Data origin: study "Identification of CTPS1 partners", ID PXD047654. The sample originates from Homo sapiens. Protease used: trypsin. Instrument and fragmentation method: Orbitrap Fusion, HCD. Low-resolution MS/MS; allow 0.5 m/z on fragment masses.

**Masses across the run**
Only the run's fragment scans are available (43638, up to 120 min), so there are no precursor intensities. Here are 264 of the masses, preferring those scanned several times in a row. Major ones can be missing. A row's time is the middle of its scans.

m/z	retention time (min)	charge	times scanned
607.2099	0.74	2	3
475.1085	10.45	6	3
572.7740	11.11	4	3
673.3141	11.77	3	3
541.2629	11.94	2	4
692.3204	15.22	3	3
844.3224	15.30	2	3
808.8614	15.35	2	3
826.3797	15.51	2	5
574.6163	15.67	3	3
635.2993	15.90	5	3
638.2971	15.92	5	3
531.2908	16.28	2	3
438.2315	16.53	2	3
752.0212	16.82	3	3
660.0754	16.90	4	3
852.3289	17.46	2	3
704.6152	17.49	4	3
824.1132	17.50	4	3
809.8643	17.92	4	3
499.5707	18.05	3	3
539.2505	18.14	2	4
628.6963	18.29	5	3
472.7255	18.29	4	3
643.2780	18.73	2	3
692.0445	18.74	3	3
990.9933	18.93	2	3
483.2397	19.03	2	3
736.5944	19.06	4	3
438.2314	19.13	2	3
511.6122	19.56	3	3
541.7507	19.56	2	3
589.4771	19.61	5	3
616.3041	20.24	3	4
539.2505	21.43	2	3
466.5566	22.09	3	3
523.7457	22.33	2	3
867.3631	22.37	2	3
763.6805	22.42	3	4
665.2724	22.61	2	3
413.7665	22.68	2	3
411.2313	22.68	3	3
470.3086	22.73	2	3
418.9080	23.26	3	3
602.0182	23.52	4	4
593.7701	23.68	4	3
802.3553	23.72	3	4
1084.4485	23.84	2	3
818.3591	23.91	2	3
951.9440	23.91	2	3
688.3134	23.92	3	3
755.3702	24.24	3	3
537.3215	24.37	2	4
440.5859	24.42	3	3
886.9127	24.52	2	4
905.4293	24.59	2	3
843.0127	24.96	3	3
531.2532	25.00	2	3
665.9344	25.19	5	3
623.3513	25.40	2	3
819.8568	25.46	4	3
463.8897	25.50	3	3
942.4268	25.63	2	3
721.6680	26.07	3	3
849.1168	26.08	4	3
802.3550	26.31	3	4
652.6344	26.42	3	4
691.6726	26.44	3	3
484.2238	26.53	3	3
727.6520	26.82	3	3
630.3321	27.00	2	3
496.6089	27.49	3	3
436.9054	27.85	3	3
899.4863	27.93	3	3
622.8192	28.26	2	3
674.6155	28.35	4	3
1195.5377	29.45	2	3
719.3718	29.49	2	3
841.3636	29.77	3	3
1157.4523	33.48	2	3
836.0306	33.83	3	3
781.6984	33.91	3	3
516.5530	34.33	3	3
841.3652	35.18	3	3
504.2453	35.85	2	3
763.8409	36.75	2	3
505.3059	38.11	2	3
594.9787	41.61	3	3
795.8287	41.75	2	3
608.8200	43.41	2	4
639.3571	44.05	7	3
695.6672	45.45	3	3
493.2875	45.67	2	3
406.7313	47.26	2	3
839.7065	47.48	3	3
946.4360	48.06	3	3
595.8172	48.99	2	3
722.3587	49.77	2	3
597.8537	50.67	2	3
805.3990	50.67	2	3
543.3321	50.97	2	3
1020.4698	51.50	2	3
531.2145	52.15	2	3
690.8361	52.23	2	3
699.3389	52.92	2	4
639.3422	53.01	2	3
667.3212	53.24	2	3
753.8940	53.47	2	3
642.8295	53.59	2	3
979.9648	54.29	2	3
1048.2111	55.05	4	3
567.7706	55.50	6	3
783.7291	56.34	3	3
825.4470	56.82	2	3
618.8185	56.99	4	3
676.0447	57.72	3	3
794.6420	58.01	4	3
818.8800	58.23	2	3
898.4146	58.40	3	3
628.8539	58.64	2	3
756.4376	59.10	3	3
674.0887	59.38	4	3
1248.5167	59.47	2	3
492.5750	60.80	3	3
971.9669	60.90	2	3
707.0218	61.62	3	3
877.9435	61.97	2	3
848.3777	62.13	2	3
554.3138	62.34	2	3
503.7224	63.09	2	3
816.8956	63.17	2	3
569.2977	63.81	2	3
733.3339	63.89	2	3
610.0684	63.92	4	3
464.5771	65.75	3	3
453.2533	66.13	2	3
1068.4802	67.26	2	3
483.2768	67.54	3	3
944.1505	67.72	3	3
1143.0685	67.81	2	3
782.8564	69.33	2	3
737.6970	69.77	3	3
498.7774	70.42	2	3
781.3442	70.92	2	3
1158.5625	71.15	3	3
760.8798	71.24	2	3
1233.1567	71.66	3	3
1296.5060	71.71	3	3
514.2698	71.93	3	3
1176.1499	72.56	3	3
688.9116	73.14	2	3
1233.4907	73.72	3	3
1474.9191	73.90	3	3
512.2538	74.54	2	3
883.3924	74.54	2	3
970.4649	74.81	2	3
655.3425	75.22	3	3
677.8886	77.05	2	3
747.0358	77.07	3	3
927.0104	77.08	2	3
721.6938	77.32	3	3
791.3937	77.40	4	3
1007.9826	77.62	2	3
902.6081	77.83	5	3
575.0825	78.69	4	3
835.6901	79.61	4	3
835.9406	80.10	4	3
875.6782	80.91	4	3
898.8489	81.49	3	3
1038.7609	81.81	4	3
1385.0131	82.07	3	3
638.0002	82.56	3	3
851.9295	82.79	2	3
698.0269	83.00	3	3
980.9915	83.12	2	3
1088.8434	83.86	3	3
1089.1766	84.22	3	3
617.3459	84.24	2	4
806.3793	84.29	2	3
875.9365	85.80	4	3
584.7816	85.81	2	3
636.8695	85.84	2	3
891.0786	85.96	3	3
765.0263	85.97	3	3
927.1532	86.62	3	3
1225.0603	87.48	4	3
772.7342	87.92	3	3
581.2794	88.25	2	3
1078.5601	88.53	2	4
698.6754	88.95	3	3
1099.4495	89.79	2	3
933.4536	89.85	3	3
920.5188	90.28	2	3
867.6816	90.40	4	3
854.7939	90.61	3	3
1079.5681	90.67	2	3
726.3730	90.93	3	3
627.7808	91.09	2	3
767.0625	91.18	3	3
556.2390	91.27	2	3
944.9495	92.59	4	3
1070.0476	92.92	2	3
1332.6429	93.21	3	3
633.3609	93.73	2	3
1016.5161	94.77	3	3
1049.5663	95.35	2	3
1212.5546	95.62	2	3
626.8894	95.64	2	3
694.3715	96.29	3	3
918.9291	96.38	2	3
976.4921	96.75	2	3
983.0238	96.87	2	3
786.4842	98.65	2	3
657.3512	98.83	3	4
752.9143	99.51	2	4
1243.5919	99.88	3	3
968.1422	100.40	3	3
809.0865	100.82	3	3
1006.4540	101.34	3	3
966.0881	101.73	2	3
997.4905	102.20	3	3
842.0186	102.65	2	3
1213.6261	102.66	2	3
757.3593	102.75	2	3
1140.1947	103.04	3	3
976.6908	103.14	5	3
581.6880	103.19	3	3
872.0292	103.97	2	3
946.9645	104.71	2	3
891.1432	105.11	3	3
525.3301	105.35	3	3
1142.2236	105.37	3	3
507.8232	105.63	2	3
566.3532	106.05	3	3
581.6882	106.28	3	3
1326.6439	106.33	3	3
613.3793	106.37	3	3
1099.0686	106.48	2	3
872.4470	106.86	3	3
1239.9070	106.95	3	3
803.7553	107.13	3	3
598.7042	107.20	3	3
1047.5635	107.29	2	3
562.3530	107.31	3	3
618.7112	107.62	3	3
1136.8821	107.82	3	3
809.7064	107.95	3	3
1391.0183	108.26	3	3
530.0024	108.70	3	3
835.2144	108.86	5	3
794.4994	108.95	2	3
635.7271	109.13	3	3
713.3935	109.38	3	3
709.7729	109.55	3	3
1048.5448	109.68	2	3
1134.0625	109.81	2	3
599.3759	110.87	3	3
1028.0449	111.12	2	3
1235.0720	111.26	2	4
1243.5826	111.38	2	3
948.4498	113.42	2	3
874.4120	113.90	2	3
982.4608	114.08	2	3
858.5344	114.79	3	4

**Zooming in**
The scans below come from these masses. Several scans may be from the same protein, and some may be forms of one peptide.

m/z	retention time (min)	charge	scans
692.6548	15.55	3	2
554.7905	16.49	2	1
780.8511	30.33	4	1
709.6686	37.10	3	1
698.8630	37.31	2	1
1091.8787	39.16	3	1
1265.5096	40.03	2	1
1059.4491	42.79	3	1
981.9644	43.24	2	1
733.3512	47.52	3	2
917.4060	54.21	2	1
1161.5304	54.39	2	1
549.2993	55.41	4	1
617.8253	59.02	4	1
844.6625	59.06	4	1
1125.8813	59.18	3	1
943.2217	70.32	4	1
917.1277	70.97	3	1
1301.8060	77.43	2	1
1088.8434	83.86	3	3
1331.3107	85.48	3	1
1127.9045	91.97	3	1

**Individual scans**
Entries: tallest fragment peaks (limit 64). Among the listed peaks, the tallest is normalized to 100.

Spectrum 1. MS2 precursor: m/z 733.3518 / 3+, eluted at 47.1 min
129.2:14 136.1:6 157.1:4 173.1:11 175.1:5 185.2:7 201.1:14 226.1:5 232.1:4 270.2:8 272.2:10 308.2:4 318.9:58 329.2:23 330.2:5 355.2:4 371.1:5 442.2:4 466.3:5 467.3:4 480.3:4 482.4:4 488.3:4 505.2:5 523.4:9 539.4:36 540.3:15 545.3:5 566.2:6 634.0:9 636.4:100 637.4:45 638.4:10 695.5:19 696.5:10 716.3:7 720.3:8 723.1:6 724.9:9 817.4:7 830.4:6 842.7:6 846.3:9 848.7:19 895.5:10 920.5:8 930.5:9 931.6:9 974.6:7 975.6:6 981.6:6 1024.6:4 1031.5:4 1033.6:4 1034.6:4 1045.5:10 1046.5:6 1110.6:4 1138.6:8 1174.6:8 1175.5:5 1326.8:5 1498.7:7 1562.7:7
Peak assignments: 175.1 is y_1 | 232.1 is y_2 | 329.2 is y_3 | 442.2 is y_4 | 539.4 is y_5 | 270.2 is y_5++ | 636.4 is y_6 | 318.9 is y_6++ | 895.5 is y_9 | 1024.6 is y_10 | 201.1 is b_2 | 272.2 is b_3 | 817.4 is b_7 | 930.5 is b_8 | 1045.5 is b_9 | 523.4 is b_9++ | 1174.6 is b_10 | 1562.7 is b_14 | 830.4 is b_15++ | 157.1 is y_1-H2O | 173.1 is a_2 | 540.3 is y_5 isotope | 637.4 is y_6 isotope | 1046.5 is b_9 isotope | 1175.5 is b_10 isotope
ID: AEALM(+15.99)RELDEEGSDPPLPGR
Chance of being right: 99%
From: Protein cholesin (CHLSN, Q9BRJ6)

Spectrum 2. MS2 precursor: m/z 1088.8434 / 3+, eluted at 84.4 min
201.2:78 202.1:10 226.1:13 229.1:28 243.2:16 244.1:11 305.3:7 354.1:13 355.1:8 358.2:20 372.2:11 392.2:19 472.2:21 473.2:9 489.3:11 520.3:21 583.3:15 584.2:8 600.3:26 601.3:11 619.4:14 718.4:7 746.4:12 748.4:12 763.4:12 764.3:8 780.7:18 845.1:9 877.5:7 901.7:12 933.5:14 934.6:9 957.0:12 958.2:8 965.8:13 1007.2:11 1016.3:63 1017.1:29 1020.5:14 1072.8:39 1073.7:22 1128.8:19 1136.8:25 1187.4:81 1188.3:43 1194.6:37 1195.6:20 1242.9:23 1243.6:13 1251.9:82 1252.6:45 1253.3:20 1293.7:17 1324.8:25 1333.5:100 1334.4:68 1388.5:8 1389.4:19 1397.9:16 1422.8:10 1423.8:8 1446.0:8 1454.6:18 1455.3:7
Peak assignments: 305.3 is y_3 | 392.2 is y_4 | 520.3 is y_5 | 619.4 is y_6 | 748.4 is y_7 | 933.5 is y_9 | 1020.5 is y_10 | 1194.6 is y_12 | 1293.7 is y_13 | 1422.8 is y_14 | 780.7 is y_15++ | 845.1 is y_16++ | 901.7 is y_17++ | 965.8 is y_18++ | 1016.3 is y_19++ | 1072.8 is y_20++ | 1136.8 is y_21++ | 1187.4 is y_22++ | 1251.9 is y_23++ | 1333.5 is y_24++ | 1454.6 is y_26++ | 229.1 is b_2 | 358.2 is b_3 | 472.2 is b_4 | 600.3 is b_5 | 763.4 is b_6 | 583.3 is b_5-NH3 | 746.4 is b_6-NH3 | 201.2 is a_2 | 473.2 is b_4 isotope | 601.3 is b_5 isotope | 934.6 is y_9 isotope | 1195.6 is y_12 isotope | 1423.8 is y_14 isotope
ID: DIENQYETQITQIEHEVSSSGQEVQSSAK
Chance of being right: 99%
From: Keratin, type I cytoskeletal 9 (KRT9, P35527) (or a close relative), a common contaminant

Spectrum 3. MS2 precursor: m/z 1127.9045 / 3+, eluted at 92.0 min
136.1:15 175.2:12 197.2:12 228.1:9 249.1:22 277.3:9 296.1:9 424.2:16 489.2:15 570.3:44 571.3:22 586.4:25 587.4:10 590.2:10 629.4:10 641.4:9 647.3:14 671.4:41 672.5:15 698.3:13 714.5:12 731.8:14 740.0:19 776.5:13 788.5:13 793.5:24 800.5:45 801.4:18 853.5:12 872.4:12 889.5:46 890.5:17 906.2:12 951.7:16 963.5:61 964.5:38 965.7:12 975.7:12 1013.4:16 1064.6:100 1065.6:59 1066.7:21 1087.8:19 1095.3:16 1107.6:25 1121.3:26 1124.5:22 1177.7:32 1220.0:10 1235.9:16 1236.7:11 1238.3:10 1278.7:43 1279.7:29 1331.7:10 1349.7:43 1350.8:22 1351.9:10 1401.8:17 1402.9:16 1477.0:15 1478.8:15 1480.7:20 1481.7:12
Peak assignments: 175.2 is y_1 | 570.3 is y_5 | 671.4 is y_6 | 800.5 is y_7 | 963.5 is y_8 | 1064.6 is y_9 | 1177.7 is y_10 | 1278.7 is y_11 | 1349.7 is y_12 | 1480.7 is y_13 | 647.3 is b_5 | 889.5 is b_7 | 1478.8 is b_12 | 740.0 is b_12++ | 788.5 is b_13++ | 951.7 is b_16++ | 1331.7 is y_12-H2O | 1238.3 is y_22-H2O++ | 629.4 is b_5-H2O | 872.4 is b_7-NH3 | 136.1 is imm Y | 571.3 is y_5 isotope | 672.5 is y_6 isotope | 801.4 is y_7 isotope | 890.5 is b_7 isotope | 964.5 is y_8 isotope | 1065.6 is y_9 isotope | 1279.7 is y_11 isotope | 1350.8 is y_12 isotope | 1481.7 is y_13 isotope
ID: LIEKYNQPFEDTPVVQMATLTYETPQGLR
Chance of being right: 99%
From: Holliday junction recognition protein (HJURP, Q8NCD3)

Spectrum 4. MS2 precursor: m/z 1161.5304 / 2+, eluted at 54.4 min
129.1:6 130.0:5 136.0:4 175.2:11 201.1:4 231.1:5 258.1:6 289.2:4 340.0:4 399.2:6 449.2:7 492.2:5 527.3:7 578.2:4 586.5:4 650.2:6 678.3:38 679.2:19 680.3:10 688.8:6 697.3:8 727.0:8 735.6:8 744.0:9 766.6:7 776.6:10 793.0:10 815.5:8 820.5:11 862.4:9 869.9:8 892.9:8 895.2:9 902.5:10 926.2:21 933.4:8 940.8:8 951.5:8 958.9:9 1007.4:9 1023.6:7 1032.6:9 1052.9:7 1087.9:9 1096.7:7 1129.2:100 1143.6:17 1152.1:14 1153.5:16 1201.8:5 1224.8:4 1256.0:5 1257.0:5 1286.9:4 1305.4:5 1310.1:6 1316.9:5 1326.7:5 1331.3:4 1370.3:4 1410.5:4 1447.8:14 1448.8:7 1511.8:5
Peak assignments: 175.2 is y_1 | 1153.5 is y_10 | 1410.5 is y_12 | 1511.8 is y_13 | 926.2 is y_16++ | 258.1 is b_2 | 697.3 is b_6 | 820.5 is y_7-NH3 | 895.2 is b_8-NH3
ID: WAVDPQNTAWSNDDSKFGQR
Chance of being right: 90%
From: PIN2/TERF1-interacting telomerase inhibitor 1 (PINX1, Q96BK5)

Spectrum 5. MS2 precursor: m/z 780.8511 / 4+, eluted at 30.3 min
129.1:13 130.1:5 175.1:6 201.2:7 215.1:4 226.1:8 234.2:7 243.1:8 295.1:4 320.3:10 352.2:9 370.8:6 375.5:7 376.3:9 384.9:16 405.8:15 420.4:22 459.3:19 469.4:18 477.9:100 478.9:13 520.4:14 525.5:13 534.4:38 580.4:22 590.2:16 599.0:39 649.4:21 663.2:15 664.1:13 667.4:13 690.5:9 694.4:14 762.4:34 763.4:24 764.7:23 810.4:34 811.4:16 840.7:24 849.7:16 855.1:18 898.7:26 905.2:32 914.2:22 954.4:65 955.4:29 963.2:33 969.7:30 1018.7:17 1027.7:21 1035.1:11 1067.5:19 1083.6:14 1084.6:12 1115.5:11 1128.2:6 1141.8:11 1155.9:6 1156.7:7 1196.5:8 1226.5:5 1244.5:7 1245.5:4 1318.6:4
Peak assignments: 234.2 is y_2 | 459.3 is y_4 | 810.4 is y_7 | 405.8 is y_7++ | 1318.6 is y_11 | 855.1 is y_14++ | 898.7 is y_15++ | 963.2 is y_16++ | 1027.7 is y_17++ | 1141.8 is y_19++ | 320.3 is b_6++ | 384.9 is b_7++ | 954.4 is b_9 | 1067.5 is b_10 | 534.4 is b_10++ | 1196.5 is b_11 | 599.0 is b_11++ | 663.2 is b_12++ | 1155.9 is b_20++ | 129.1 is y_1-H2O | 1083.6 is y_10-H3PO4 | 849.7 is y_15-H3PO4++ | 914.2 is y_16-H3PO4++ | 1128.2 is y_20-H3PO4++ | 420.4 is b_8++ or b_4-H2O | 477.9 is b_9++ or y_9-H3PO4++ | 690.5 is b_18+++ or y_18-H3PO4+++ | 1035.1 is b_18++ or y_18-H3PO4++ | 811.4 is y_7 isotope | 955.4 is b_9 isotope
ID: KTAHNSEADLEESFNEHELEPSS(+79.97)PKSK
Chance of being right: 85%
Lower-ranked matches: KTAHNSEADLEESFNEHELEPS(+79.97)SPKSK [10%]
The site of the modification is ambiguous.
From: PHD finger protein 6 (PHF6, Q8IWS0)

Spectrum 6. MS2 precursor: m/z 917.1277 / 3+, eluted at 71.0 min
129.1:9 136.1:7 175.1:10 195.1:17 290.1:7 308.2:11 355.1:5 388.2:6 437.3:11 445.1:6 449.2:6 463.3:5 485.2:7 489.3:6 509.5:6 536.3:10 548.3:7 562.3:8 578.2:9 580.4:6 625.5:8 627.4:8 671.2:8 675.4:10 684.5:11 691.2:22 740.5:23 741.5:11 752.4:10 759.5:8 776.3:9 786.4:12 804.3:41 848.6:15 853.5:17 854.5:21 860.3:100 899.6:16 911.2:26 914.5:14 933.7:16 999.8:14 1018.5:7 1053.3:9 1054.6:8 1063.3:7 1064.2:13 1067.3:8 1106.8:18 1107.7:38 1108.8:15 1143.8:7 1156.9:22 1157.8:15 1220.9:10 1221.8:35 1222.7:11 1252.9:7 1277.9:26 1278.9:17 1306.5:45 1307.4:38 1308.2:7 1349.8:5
Peak assignments: 175.1 is y_1 | 684.5 is y_12++ | 999.8 is y_18++ | 1064.2 is y_19++ | 1107.7 is y_20++ | 1221.8 is y_22++ | 1306.5 is y_24++ | 195.1 is b_2 | 308.2 is b_3 | 437.3 is b_4 | 536.3 is b_5 | 752.4 is b_7 | 1053.3 is b_10 | 740.5 is b_14++ | 1349.8 is y_12-H2O | 675.4 is y_12-H2O++ | 290.1 is b_3-H2O | 911.2 is prec-H2O+++
ID: HGLEVSEMAVSELPGNPN(+0.98)AVWTVRR
Chance of being right: 45%
Lower-ranked matches: HGLEVSEMAVSELPGN(+0.98)PNAVWTVRR [15%]
The site of the modification is ambiguous.
From: Splicing factor 3B subunit 3 (SF3B3, Q15393), if the peptide is right

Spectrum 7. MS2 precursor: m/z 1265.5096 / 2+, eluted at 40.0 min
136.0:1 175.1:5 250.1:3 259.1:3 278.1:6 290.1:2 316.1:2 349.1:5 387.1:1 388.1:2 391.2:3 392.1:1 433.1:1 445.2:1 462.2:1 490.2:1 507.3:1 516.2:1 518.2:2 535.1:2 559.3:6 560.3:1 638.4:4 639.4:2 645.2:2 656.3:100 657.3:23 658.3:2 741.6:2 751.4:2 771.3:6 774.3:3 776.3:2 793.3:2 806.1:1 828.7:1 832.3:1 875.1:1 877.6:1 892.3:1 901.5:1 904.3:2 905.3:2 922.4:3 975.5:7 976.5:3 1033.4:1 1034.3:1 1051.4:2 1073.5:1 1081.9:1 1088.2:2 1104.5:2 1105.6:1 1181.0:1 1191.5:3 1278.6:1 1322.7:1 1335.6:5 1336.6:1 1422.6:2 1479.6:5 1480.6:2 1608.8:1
Peak assignments: 175.1 is y_1 | 290.1 is y_2 | 391.2 is y_3 | 559.3 is y_5 | 656.3 is y_6 | 771.3 is y_7 | 975.5 is y_9 | 1104.5 is y_10 | 1191.5 is y_11 | 1335.6 is y_13 | 1479.6 is y_15 | 278.1 is b_2 | 349.1 is b_3 | 793.3 is b_7 | 922.4 is b_8 | 638.4 is y_6-H2O | 776.3 is b_7-NH3 | 250.1 is a_2 | 560.3 is y_5 isotope | 657.3 is y_6 isotope | 976.5 is y_9 isotope | 1105.6 is y_10 isotope | 1336.6 is y_13 isotope | 1480.6 is y_15 isotope
ID: NYAGEEEEEGSGSSEGFDPPATDR
Chance of being right: 99%
From: Y-box-binding protein 3 (YBX3, P16989)

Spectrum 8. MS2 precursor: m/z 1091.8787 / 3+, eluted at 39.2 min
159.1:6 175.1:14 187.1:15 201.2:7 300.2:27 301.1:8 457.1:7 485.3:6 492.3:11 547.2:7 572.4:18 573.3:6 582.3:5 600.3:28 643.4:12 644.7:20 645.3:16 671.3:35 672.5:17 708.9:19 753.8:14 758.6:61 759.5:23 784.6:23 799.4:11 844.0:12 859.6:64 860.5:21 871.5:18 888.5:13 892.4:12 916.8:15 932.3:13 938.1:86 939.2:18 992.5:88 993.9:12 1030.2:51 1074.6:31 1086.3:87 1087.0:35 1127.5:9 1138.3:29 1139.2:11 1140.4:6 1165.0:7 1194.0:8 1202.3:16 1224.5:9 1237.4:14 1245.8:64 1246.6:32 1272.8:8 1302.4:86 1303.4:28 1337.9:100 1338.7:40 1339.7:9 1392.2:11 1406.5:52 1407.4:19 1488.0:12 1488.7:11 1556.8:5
Peak assignments: 175.1 is y_1 | 492.3 is y_4 | 708.9 is y_13++ | 758.6 is y_14++ | 859.6 is y_16++ | 916.8 is y_17++ | 1138.3 is y_21++ | 1202.3 is y_22++ | 1245.8 is y_23++ | 1302.4 is y_24++ | 1337.9 is y_25++ | 892.4 is y_25+++ | 1406.5 is y_26++ | 938.1 is y_26+++ | 1488.0 is y_27++ | 992.5 is y_27+++ | 1030.2 is y_28+++ | 187.1 is b_2 | 300.2 is b_3 | 600.3 is b_5 | 671.3 is b_6 | 784.6 is b_7 | 871.5 is b_8 | 1127.5 is b_10 | 1556.8 is b_14 | 993.9 is b_18++ | 582.3 is b_5-H2O | 1140.4 is b_22-H2O++ | 159.1 is a_2 | 572.4 is a_5 | 643.4 is a_6 | 672.5 is b_6 isotope
ID: SVIYHALSQKEANDSDVQPSGAQRAEAFVR
Chance of being right: 99%
From: Ribonuclease P protein subunit p29 (POP4, O95707)

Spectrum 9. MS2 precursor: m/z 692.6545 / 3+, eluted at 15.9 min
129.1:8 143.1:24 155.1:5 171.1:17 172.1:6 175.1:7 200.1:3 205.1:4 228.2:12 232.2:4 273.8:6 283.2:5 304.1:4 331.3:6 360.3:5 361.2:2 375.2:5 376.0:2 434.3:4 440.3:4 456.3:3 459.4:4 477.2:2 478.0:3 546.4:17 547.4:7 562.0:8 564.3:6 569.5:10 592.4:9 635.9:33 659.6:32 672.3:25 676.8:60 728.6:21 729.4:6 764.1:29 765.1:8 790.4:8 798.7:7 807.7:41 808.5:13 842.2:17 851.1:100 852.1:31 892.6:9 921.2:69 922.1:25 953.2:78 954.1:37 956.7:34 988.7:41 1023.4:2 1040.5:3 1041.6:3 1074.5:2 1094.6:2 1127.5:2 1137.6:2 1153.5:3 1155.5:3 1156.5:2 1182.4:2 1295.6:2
Peak assignments: none
ID: no confident match

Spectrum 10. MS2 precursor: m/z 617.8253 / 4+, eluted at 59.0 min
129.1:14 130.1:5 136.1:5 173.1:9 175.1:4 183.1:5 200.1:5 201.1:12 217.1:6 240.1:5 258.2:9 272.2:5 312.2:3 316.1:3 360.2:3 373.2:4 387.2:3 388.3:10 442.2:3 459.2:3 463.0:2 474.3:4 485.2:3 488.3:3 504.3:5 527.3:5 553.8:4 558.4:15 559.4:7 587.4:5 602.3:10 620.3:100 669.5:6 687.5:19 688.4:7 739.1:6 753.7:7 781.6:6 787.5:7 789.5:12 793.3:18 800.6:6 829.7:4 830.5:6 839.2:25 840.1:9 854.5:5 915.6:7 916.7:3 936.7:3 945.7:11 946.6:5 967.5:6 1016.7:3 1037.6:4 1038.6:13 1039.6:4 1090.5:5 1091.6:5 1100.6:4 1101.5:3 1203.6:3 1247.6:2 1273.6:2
Peak assignments: none
ID: unidentified

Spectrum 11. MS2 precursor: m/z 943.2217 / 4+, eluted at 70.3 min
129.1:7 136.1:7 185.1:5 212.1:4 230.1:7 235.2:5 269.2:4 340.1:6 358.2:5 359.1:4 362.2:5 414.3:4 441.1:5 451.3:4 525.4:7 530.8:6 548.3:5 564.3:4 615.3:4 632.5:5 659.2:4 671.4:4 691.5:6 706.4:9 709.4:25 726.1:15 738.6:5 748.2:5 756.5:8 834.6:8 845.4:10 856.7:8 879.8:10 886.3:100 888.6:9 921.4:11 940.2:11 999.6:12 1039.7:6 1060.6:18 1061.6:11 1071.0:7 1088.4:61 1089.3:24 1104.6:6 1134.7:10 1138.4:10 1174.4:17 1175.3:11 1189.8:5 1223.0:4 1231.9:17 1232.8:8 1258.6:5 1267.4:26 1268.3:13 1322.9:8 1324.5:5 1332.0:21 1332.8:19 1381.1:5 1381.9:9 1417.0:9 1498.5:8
Peak assignments: 1060.6 is y_9 | 530.8 is y_9++ | 1189.8 is y_10 | 1039.7 is y_18++ | 1088.4 is y_19++ | 726.1 is y_19+++ | 1174.4 is y_21++ | 1231.9 is y_22++ | 1267.4 is y_23++ | 1332.0 is y_24++ | 1381.1 is y_25++ | 921.4 is y_25+++ | 1417.0 is y_26++ | 1498.5 is y_27++ | 999.6 is y_27+++ | 230.1 is b_3 | 358.2 is b_5 | 1322.9 is y_24-H2O++ | 212.1 is b_3-H2O | 340.1 is b_5-H2O | 441.1 is b_6-H2O | 756.5 is b_9-H2O | 845.4 is y_23+++ or y_14++ | 888.6 is y_7-H2O or y_24+++ | 136.1 is imm Y | 1061.6 is y_9 isotope
ID: GATGATTTIYAVEADGDPNAGFEKNKEPGEIQYLIK via the M+1 peak
Chance of being right: 95%
From: Chromodomain-helicase-DNA-binding protein 1 (CHD1, O14646)

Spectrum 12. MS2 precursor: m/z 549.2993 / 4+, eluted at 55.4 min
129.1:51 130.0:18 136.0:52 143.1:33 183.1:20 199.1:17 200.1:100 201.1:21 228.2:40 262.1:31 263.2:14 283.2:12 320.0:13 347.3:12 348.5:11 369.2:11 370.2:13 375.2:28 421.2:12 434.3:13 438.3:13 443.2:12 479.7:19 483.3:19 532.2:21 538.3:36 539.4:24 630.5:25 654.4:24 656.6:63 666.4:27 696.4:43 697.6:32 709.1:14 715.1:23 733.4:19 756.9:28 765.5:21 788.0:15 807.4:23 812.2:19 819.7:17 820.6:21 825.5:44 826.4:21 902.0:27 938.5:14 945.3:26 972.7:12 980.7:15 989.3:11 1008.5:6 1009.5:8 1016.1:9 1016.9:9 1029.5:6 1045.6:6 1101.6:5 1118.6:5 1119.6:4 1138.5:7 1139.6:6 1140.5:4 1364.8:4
Peak assignments: 262.1 is y_2 | 375.2 is y_3 | 538.3 is y_4 | 696.4 is y_6 | 825.5 is y_7 | 938.5 is y_8 | 1009.5 is y_9 | 1138.5 is y_10 | 656.6 is y_18+++ | 228.2 is b_2 | 143.1 is b_3++ | 129.1 is y_1-H2O | 807.4 is y_7-H2O | 788.0 is y_14-H2O++ | 438.3 is b_5-NH3 | 200.1 is a_2 | 136.0 is imm Y | 826.4 is y_7 isotope | 1139.6 is y_10 isotope
ID: NIGLGFKTPKEAIEGTYIDK
Chance of being right: 99%
From: Small ribosomal subunit protein uS17 (RPS11, P62280)

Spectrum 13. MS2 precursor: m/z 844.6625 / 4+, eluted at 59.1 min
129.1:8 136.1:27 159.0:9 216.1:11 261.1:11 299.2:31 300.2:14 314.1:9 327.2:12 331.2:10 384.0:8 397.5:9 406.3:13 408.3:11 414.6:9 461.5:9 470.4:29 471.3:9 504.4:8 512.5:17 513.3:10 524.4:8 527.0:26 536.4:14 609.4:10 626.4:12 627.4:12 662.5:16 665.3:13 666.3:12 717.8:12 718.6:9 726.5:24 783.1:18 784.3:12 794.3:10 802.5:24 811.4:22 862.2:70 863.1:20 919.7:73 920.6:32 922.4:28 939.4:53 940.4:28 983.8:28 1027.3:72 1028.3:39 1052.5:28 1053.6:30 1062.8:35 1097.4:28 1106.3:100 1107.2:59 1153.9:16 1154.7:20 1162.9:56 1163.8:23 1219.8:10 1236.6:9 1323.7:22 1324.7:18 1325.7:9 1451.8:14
Peak assignments: 261.1 is y_2 | 408.3 is y_3 | 536.4 is y_4 | 665.3 is y_5 | 802.5 is y_6 | 1236.6 is y_10 | 1451.8 is y_12 | 726.5 is y_12++ | 783.1 is y_13++ | 862.2 is y_15++ | 919.7 is y_16++ | 983.8 is y_17++ | 1062.8 is y_19++ | 1106.3 is y_20++ | 1162.9 is y_21++ | 327.2 is b_2 | 626.4 is b_5 | 811.4 is b_7 | 939.4 is b_8 | 470.4 is b_8++ | 1052.5 is b_9 | 1053.6 is y_19-H2O++ | 609.4 is b_5-NH3 | 794.3 is b_7-NH3 | 922.4 is b_8-NH3 | 299.2 is a_2 | 662.5 is y_11++ or b_12++ | 1027.3 is y_18++ or b_19++ | 1323.7 is y_11 or b_12 | 136.1 is imm Y | 940.4 is b_8 isotope
ID: YYGQNGQQILSASQDGTLQSFSTVHEKFNK
Chance of being right: 99%
From: WD repeat-containing protein 36 (WDR36, Q8NI36)

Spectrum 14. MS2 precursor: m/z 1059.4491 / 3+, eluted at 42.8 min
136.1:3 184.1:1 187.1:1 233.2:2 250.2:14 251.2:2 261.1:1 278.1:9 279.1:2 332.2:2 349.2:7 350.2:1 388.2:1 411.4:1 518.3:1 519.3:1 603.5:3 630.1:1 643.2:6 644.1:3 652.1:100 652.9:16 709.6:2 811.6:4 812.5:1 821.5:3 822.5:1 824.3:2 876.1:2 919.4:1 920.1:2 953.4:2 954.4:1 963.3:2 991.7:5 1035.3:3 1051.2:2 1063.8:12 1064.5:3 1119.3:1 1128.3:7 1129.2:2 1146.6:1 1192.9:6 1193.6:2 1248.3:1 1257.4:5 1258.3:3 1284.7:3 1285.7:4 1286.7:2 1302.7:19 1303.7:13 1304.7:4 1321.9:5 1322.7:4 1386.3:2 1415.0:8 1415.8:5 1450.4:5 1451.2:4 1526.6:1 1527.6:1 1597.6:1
Against scan 7, this peptide measures about 646.32 Da heavier. Shared peaks include that scan's b_2 and b_3. Shifted by that mass: scan 7's y_1 to 821.5 (y_7 here), y_6 to 1302.7 (y_12 here).
Peak assignments: 821.5 is y_7 | 603.5 is y_11++ | 1302.7 is y_12 | 652.1 is y_12++ | 811.6 is y_15++ | 963.3 is y_18++ | 991.7 is y_19++ | 1063.8 is y_21++ | 1128.3 is y_22++ | 1192.9 is y_23++ | 1257.4 is y_24++ | 1321.9 is y_25++ | 1415.0 is y_27++ | 1450.4 is y_28++ | 278.1 is b_2 | 349.2 is b_3 | 1284.7 is y_12-H2O | 1285.7 is y_12-NH3 | 250.2 is a_2 | 136.1 is imm Y | 350.2 is b_3 isotope | 822.5 is y_7 isotope | 1286.7 is y_12-NH3 isotope | 1303.7 is y_12 isotope
ID: NYAGEEEEEGSGSSEGFDPPATDRQFSGAR
Chance of being right: 99%
From: Y-box-binding protein 3 (YBX3, P16989)

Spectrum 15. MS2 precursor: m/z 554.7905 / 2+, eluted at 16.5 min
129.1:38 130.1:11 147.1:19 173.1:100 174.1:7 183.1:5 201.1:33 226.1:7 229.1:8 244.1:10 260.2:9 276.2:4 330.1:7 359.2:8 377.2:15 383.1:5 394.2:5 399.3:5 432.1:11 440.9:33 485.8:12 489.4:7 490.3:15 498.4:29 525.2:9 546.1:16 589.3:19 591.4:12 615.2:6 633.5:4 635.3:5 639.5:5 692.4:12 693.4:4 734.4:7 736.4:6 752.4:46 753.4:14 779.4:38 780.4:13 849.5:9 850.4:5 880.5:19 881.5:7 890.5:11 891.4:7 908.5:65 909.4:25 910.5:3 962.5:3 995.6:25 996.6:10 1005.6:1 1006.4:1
Peak assignments: 147.1 is y_1 | 276.2 is y_2 | 377.2 is y_3 | 490.3 is y_4 | 591.4 is y_5 | 692.4 is y_6 | 779.4 is y_7 | 908.5 is y_8 | 201.1 is b_2 | 330.1 is b_3 | 962.5 is b_9 | 129.1 is y_1-H2O | 359.2 is y_3-H2O | 890.5 is y_8-H2O | 183.1 is b_2-H2O | 399.3 is b_4-H2O | 173.1 is a_2 | 546.1 is prec-H2O++ | 693.4 is y_6 isotope | 780.4 is y_7 isotope | 909.4 is y_8 isotope
ID: SLESTTLTEK
Chance of being right: 99%
From: Cysteine and glycine-rich protein 2 (CSRP2, Q16527)

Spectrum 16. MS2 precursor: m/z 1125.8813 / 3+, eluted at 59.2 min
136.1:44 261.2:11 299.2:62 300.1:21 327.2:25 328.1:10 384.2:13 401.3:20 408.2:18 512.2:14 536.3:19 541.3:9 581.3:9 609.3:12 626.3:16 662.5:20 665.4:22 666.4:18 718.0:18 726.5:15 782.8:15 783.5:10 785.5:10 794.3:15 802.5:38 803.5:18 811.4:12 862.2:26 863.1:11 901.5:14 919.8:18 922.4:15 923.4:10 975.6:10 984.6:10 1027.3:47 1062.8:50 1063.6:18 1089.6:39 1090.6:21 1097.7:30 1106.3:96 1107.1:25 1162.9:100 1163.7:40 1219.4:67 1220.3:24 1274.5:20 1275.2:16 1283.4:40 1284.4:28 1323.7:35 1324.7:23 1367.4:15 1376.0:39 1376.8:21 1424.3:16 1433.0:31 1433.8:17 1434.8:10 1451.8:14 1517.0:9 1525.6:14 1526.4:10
Same neutral mass as scan 13, at another charge and at about the same time. Recurring here: scan 13's y_6, y_12, y_12++, y_15++, y_16++, y_19++, y_20++ and y_21++.
Peak assignments: 261.2 is y_2 | 408.2 is y_3 | 536.3 is y_4 | 802.5 is y_6 | 901.5 is y_7 | 1089.6 is y_9 | 1451.8 is y_12 | 726.5 is y_12++ | 862.2 is y_15++ | 919.8 is y_16++ | 1062.8 is y_19++ | 1106.3 is y_20++ | 1162.9 is y_21++ | 1219.4 is y_22++ | 1283.4 is y_23++ | 1376.0 is y_25++ | 1433.0 is y_26++ | 1525.6 is y_28++ | 327.2 is b_2 | 384.2 is b_3 | 512.2 is b_4 | 626.3 is b_5 | 811.4 is b_7 | 785.5 is y_6-NH3 | 984.6 is y_8-H2O | 609.3 is b_5-NH3 | 794.3 is b_7-NH3 | 922.4 is b_8-NH3 | 299.2 is a_2 | 662.5 is y_11++ or b_12++ | 665.4 is y_5 or b_6-H2O | 1027.3 is y_18++ or b_19++ | 1323.7 is y_11 or b_12 | 136.1 is imm Y | 803.5 is y_6 isotope | 923.4 is b_8-NH3 isotope | 1090.6 is y_9 isotope
ID: YYGQNGQQILSASQDGTLQSFSTVHEKFNK
Chance of being right: 99%
From: WD repeat-containing protein 36 (WDR36, Q8NI36)

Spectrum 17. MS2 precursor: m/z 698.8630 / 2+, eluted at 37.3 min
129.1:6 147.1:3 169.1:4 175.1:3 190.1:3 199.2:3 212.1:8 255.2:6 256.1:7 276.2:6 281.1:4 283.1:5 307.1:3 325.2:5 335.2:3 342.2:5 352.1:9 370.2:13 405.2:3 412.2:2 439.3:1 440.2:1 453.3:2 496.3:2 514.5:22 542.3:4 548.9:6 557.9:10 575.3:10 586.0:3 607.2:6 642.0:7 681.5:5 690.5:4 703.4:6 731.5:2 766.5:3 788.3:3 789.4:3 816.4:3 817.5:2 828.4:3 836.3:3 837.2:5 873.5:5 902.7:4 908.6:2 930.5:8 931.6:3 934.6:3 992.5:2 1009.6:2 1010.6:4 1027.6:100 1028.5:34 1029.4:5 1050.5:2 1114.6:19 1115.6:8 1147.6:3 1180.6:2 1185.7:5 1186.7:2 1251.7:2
Peak assignments: 175.1 is y_1 | 276.2 is y_2 | 405.2 is y_3 | 575.3 is y_5 | 703.4 is y_6 | 816.4 is y_7 | 873.5 is y_8 | 930.5 is y_9 | 1027.6 is y_10 | 514.5 is y_10++ | 1114.6 is y_11 | 557.9 is y_11++ | 1185.7 is y_12 | 642.0 is y_13++ | 212.1 is b_3 | 283.1 is b_4 | 370.2 is b_5 | 992.5 is b_12 | 1009.6 is y_10-H2O | 1010.6 is y_10-NH3 | 352.1 is b_5-H2O | 255.2 is a_4 | 342.2 is a_5 | 931.6 is y_9 isotope | 1028.5 is y_10 isotope | 1115.6 is y_11 isotope | 1186.7 is y_12 isotope
ID: GGPASPGGLQGLETR
Chance of being right: 99%
From: Holliday junction recognition protein (HJURP, Q8NCD3)

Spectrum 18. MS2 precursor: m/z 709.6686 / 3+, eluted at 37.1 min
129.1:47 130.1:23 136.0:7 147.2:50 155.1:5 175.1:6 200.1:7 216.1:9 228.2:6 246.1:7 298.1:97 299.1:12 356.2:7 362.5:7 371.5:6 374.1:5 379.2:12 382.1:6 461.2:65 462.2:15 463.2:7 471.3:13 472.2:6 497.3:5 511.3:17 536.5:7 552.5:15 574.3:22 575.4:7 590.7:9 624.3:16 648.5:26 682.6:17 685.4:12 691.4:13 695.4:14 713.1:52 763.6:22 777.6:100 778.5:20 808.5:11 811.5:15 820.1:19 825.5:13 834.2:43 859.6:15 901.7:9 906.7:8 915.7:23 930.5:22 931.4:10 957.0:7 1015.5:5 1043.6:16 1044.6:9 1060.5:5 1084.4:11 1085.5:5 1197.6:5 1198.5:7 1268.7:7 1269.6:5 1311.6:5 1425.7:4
Peak assignments: 147.2 is y_1 | 298.1 is y_2 | 461.2 is y_3 | 574.3 is y_4 | 1084.4 is y_8 | 1197.6 is y_9 | 1268.7 is y_10 | 356.2 is b_3 | 471.3 is b_4 | 859.6 is b_8 | 930.5 is b_9 | 1043.6 is b_10 | 648.5 is b_12++ | 713.1 is b_13++ | 777.6 is b_14++ | 834.2 is b_15++ | 915.7 is b_16++ | 129.1 is y_1-H2O | 685.4 is y_5-H2O | 820.1 is y_14-H2O++ | 906.7 is b_16-H2O++ | 136.0 is imm Y | 462.2 is y_3 isotope | 575.4 is y_4 isotope | 931.4 is b_9 isotope | 1044.6 is b_10 isotope | 1085.5 is y_8 isotope | 1269.6 is y_10 isotope
ID: KNLDSTTVAIHDEEIYC(+47.98)K
Chance of being right: 85%
From: Cysteine and glycine-rich protein 2 (CSRP2, Q16527)

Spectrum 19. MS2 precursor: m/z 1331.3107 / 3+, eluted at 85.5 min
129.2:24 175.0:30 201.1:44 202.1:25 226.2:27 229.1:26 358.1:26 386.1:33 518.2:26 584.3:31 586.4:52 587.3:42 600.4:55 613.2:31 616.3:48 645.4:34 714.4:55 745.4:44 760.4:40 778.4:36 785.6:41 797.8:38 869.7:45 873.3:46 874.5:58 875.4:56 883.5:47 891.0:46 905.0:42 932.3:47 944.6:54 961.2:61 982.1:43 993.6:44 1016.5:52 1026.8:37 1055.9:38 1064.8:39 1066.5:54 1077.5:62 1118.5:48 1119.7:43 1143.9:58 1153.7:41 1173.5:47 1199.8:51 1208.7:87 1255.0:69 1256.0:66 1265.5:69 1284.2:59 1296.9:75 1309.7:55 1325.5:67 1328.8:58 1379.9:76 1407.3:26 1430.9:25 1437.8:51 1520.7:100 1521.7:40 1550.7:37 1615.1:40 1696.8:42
Peak assignments: 175.0 is y_1 | 616.3 is y_5 | 745.4 is y_6 | 873.3 is y_7 | 944.6 is y_8 | 1118.5 is y_10 | 1208.7 is y_22++ | 1265.5 is y_23++ | 1379.9 is y_25++ | 1550.7 is y_28++ | 1077.5 is y_29+++ | 1696.8 is y_30++ | 229.1 is b_2 | 358.1 is b_3 | 600.4 is b_5 | 993.6 is b_8 | 1437.8 is b_25++ | 201.1 is a_2 | 874.5 is y_16++ or b_7-H2O | 1325.5 is prec-H2O+++
ID: DIENQYETQITQIEHEVSSSGQEVQ(+0.98)SSAKEVTQLR
Chance of being right: 35%
Lower-ranked matches: DIENQYETQITQIEHEVSSSGQ(+0.98)EVQSSAKEVTQLR [30%]; DIENQYETQITQIEHEVSSSGQEVQSSAKEVTQ(+0.98)LR [10%]; DIENQYETQITQIEHEVSSSGQEVQSSAKEVTQLR via the M+1 peak [10%]
From: Keratin, type I cytoskeletal 9 (KRT9, P35527) (or a close relative), a common contaminant

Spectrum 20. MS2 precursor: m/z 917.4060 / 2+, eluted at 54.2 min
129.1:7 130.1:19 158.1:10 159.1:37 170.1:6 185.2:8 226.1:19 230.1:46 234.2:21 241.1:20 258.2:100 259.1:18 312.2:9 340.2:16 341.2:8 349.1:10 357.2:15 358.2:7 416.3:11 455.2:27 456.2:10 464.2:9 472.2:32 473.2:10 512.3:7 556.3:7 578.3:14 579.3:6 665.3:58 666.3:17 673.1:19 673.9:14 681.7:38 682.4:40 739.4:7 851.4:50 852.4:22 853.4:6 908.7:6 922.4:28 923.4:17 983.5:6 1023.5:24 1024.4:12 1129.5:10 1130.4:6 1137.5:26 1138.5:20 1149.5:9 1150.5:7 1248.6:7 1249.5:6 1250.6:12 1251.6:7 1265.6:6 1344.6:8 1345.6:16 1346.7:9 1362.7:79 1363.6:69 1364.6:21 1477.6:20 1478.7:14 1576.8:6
Relative to scan 4, this peptide measures about 488.25 Da lighter. Recurring here: that scan's b_2. Moved by the same mass, divided by the ion's charge: scan 4's y_10 to 665.3 (y_6 here), y_12 to 922.4 (y_8 here), y_13 to 1023.5 (y_9 here), y_16++ to 681.7 (y_12++ here).
Peak assignments: 234.2 is y_2 | 349.1 is y_3 | 464.2 is y_4 | 578.3 is y_5 | 665.3 is y_6 | 851.4 is y_7 | 922.4 is y_8 | 1023.5 is y_9 | 512.3 is y_9++ | 1137.5 is y_10 | 1265.6 is y_11 | 1362.7 is y_12 | 681.7 is y_12++ | 1477.6 is y_13 | 739.4 is y_13++ | 1576.8 is y_14 | 258.2 is b_2 | 357.2 is b_3 | 472.2 is b_4 | 983.5 is b_9 | 129.1 is y_1-H2O | 130.1 is y_1-NH3 | 1248.6 is y_11-NH3 | 1344.6 is y_12-H2O | 1345.6 is y_12-NH3 | 241.1 is b_2-NH3 | 340.2 is b_3-NH3 | 455.2 is b_4-NH3 | 230.1 is a_2 | 456.2 is b_4-NH3 isotope | 473.2 is b_4 isotope | 579.3 is y_5 isotope | 666.3 is y_6 isotope | 852.4 is y_7 isotope | 923.4 is y_8 isotope | 1024.4 is y_9 isotope | 1138.5 is y_10 isotope | 1249.5 is y_11-NH3 isotope | 1346.7 is y_12-NH3 isotope | 1363.6 is y_12 isotope | 1478.7 is y_13 isotope
ID: WAVDPQNTAWSNDDSK
Chance of being right: 99%
From: PIN2/TERF1-interacting telomerase inhibitor 1 (PINX1, Q96BK5)

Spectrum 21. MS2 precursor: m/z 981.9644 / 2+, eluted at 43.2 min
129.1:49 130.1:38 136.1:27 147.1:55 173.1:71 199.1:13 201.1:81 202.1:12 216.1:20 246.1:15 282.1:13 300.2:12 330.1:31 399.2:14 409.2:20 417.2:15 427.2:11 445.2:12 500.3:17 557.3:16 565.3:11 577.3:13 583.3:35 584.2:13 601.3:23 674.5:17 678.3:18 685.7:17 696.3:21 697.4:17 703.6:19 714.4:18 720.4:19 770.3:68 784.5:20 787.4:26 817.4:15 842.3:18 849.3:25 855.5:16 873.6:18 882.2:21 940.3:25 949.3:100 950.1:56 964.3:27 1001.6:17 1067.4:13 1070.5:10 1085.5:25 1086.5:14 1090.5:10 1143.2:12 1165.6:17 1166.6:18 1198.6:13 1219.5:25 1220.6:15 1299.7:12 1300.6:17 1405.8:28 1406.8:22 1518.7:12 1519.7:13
Compared with scan 15, this peptide measures about 854.35 Da heavier. The peaks in common include that scan's b_2, b_3 and y_1.
Peak assignments: 147.1 is y_1 | 282.1 is y_2 | 445.2 is y_3 | 1001.6 is y_8 | 817.4 is y_14++ | 882.2 is y_15++ | 201.1 is b_2 | 330.1 is b_3 | 417.2 is b_4 | 1090.5 is b_10 | 1219.5 is b_11 | 1405.8 is b_13 | 1518.7 is b_14 | 129.1 is y_1-H2O | 427.2 is y_3-H2O | 399.2 is b_4-H2O | 601.3 is b_6-H2O | 173.1 is a_2 | 714.4 is b_7-H2O or y_12-H2O++ | 136.1 is imm Y | 1220.6 is b_11 isotope | 1406.8 is b_13 isotope | 1519.7 is b_14 isotope
ID: SLESTTLTEKEGEIYC(+31.99)K
Chance of being right: 90%
From: Cysteine and glycine-rich protein 2 (CSRP2, Q16527)

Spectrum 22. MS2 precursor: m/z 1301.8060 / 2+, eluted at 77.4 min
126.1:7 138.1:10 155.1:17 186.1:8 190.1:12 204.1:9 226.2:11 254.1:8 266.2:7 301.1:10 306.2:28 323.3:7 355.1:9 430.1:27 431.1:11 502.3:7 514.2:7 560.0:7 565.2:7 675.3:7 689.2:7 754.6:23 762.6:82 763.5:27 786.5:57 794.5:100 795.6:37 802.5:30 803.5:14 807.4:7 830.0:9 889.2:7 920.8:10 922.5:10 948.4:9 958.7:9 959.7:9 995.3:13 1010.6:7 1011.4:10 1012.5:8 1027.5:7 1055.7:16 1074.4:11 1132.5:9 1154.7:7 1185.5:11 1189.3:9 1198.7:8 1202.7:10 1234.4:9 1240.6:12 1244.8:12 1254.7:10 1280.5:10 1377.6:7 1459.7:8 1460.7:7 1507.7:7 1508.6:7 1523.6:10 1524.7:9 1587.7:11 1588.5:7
Peak assignments: none
ID: not identified

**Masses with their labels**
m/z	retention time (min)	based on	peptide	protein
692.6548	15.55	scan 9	not assigned	-
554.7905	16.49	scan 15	SLESTTLTEK	CSRP2
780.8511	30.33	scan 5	KTAHNSEADLEESFNEHELEPSS(+79.97)PKSK (site uncertain)	PHF6
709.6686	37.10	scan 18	KNLDSTTVAIHDEEIYC(+47.98)K	CSRP2
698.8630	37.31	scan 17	GGPASPGGLQGLETR	HJURP
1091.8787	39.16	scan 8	SVIYHALSQKEANDSDVQPSGAQRAEAFVR	POP4
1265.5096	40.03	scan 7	NYAGEEEEEGSGSSEGFDPPATDR	YBX3
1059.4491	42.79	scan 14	NYAGEEEEEGSGSSEGFDPPATDRQFSGAR	YBX3
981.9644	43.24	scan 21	SLESTTLTEKEGEIYC(+31.99)K	CSRP2
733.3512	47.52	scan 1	AEALM(+15.99)RELDEEGSDPPLPGR	CHLSN
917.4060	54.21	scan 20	WAVDPQNTAWSNDDSK	PINX1
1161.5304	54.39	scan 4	WAVDPQNTAWSNDDSKFGQR	PINX1
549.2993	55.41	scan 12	NIGLGFKTPKEAIEGTYIDK	RPS11
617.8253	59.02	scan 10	not assigned	-
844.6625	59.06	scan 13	YYGQNGQQILSASQDGTLQSFSTVHEKFNK	WDR36
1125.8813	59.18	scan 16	YYGQNGQQILSASQDGTLQSFSTVHEKFNK	WDR36
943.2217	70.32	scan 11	GATGATTTIYAVEADGDPNAGFEKNKEPGEIQYLIK via the M+1 peak	CHD1
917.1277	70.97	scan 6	HGLEVSEMAVSELPGNPN(+0.98)AVWTVRR (only a guess)	SF3B3, if the peptide is right
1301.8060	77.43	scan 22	not assigned	-
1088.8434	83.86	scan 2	DIENQYETQITQIEHEVSSSGQEVQSSAK	KRT9 (or a close relative), a contaminant
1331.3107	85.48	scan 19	DIENQYETQITQIEHEVSSSGQEVQ(+0.98)SSAKEVTQLR (modification uncertain)	KRT9 (or a close relative), a contaminant
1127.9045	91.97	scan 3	LIEKYNQPFEDTPVVQMATLTYETPQGLR	HJURP

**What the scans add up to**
- Scans 2 and 19: 2 peptides of Keratin, type I cytoskeletal 9 (KRT9, P35527), a common contaminant. These scans cover residues 340-374 of its 623 residues.
- Scans 3 and 17: 2 peptides of Holliday junction recognition protein (HJURP, Q8NCD3). These scans cover residues 36-64 and 469-483 of its 748 residues.
- Scans 4 and 20: 2 peptides of PIN2/TERF1-interacting telomerase inhibitor 1 (PINX1, Q96BK5). These scans cover residues 13-32 of its 328 residues.
- Scans 7 and 14: 2 peptides of Y-box-binding protein 3 (YBX3, P16989). These scans cover residues 191-220 of its 372 residues.
- Scans 15, 18 and 21: 3 peptides of Cysteine and glycine-rich protein 2 (CSRP2, Q16527). These scans cover residues 42-59 and 152-168 of its 193 residues.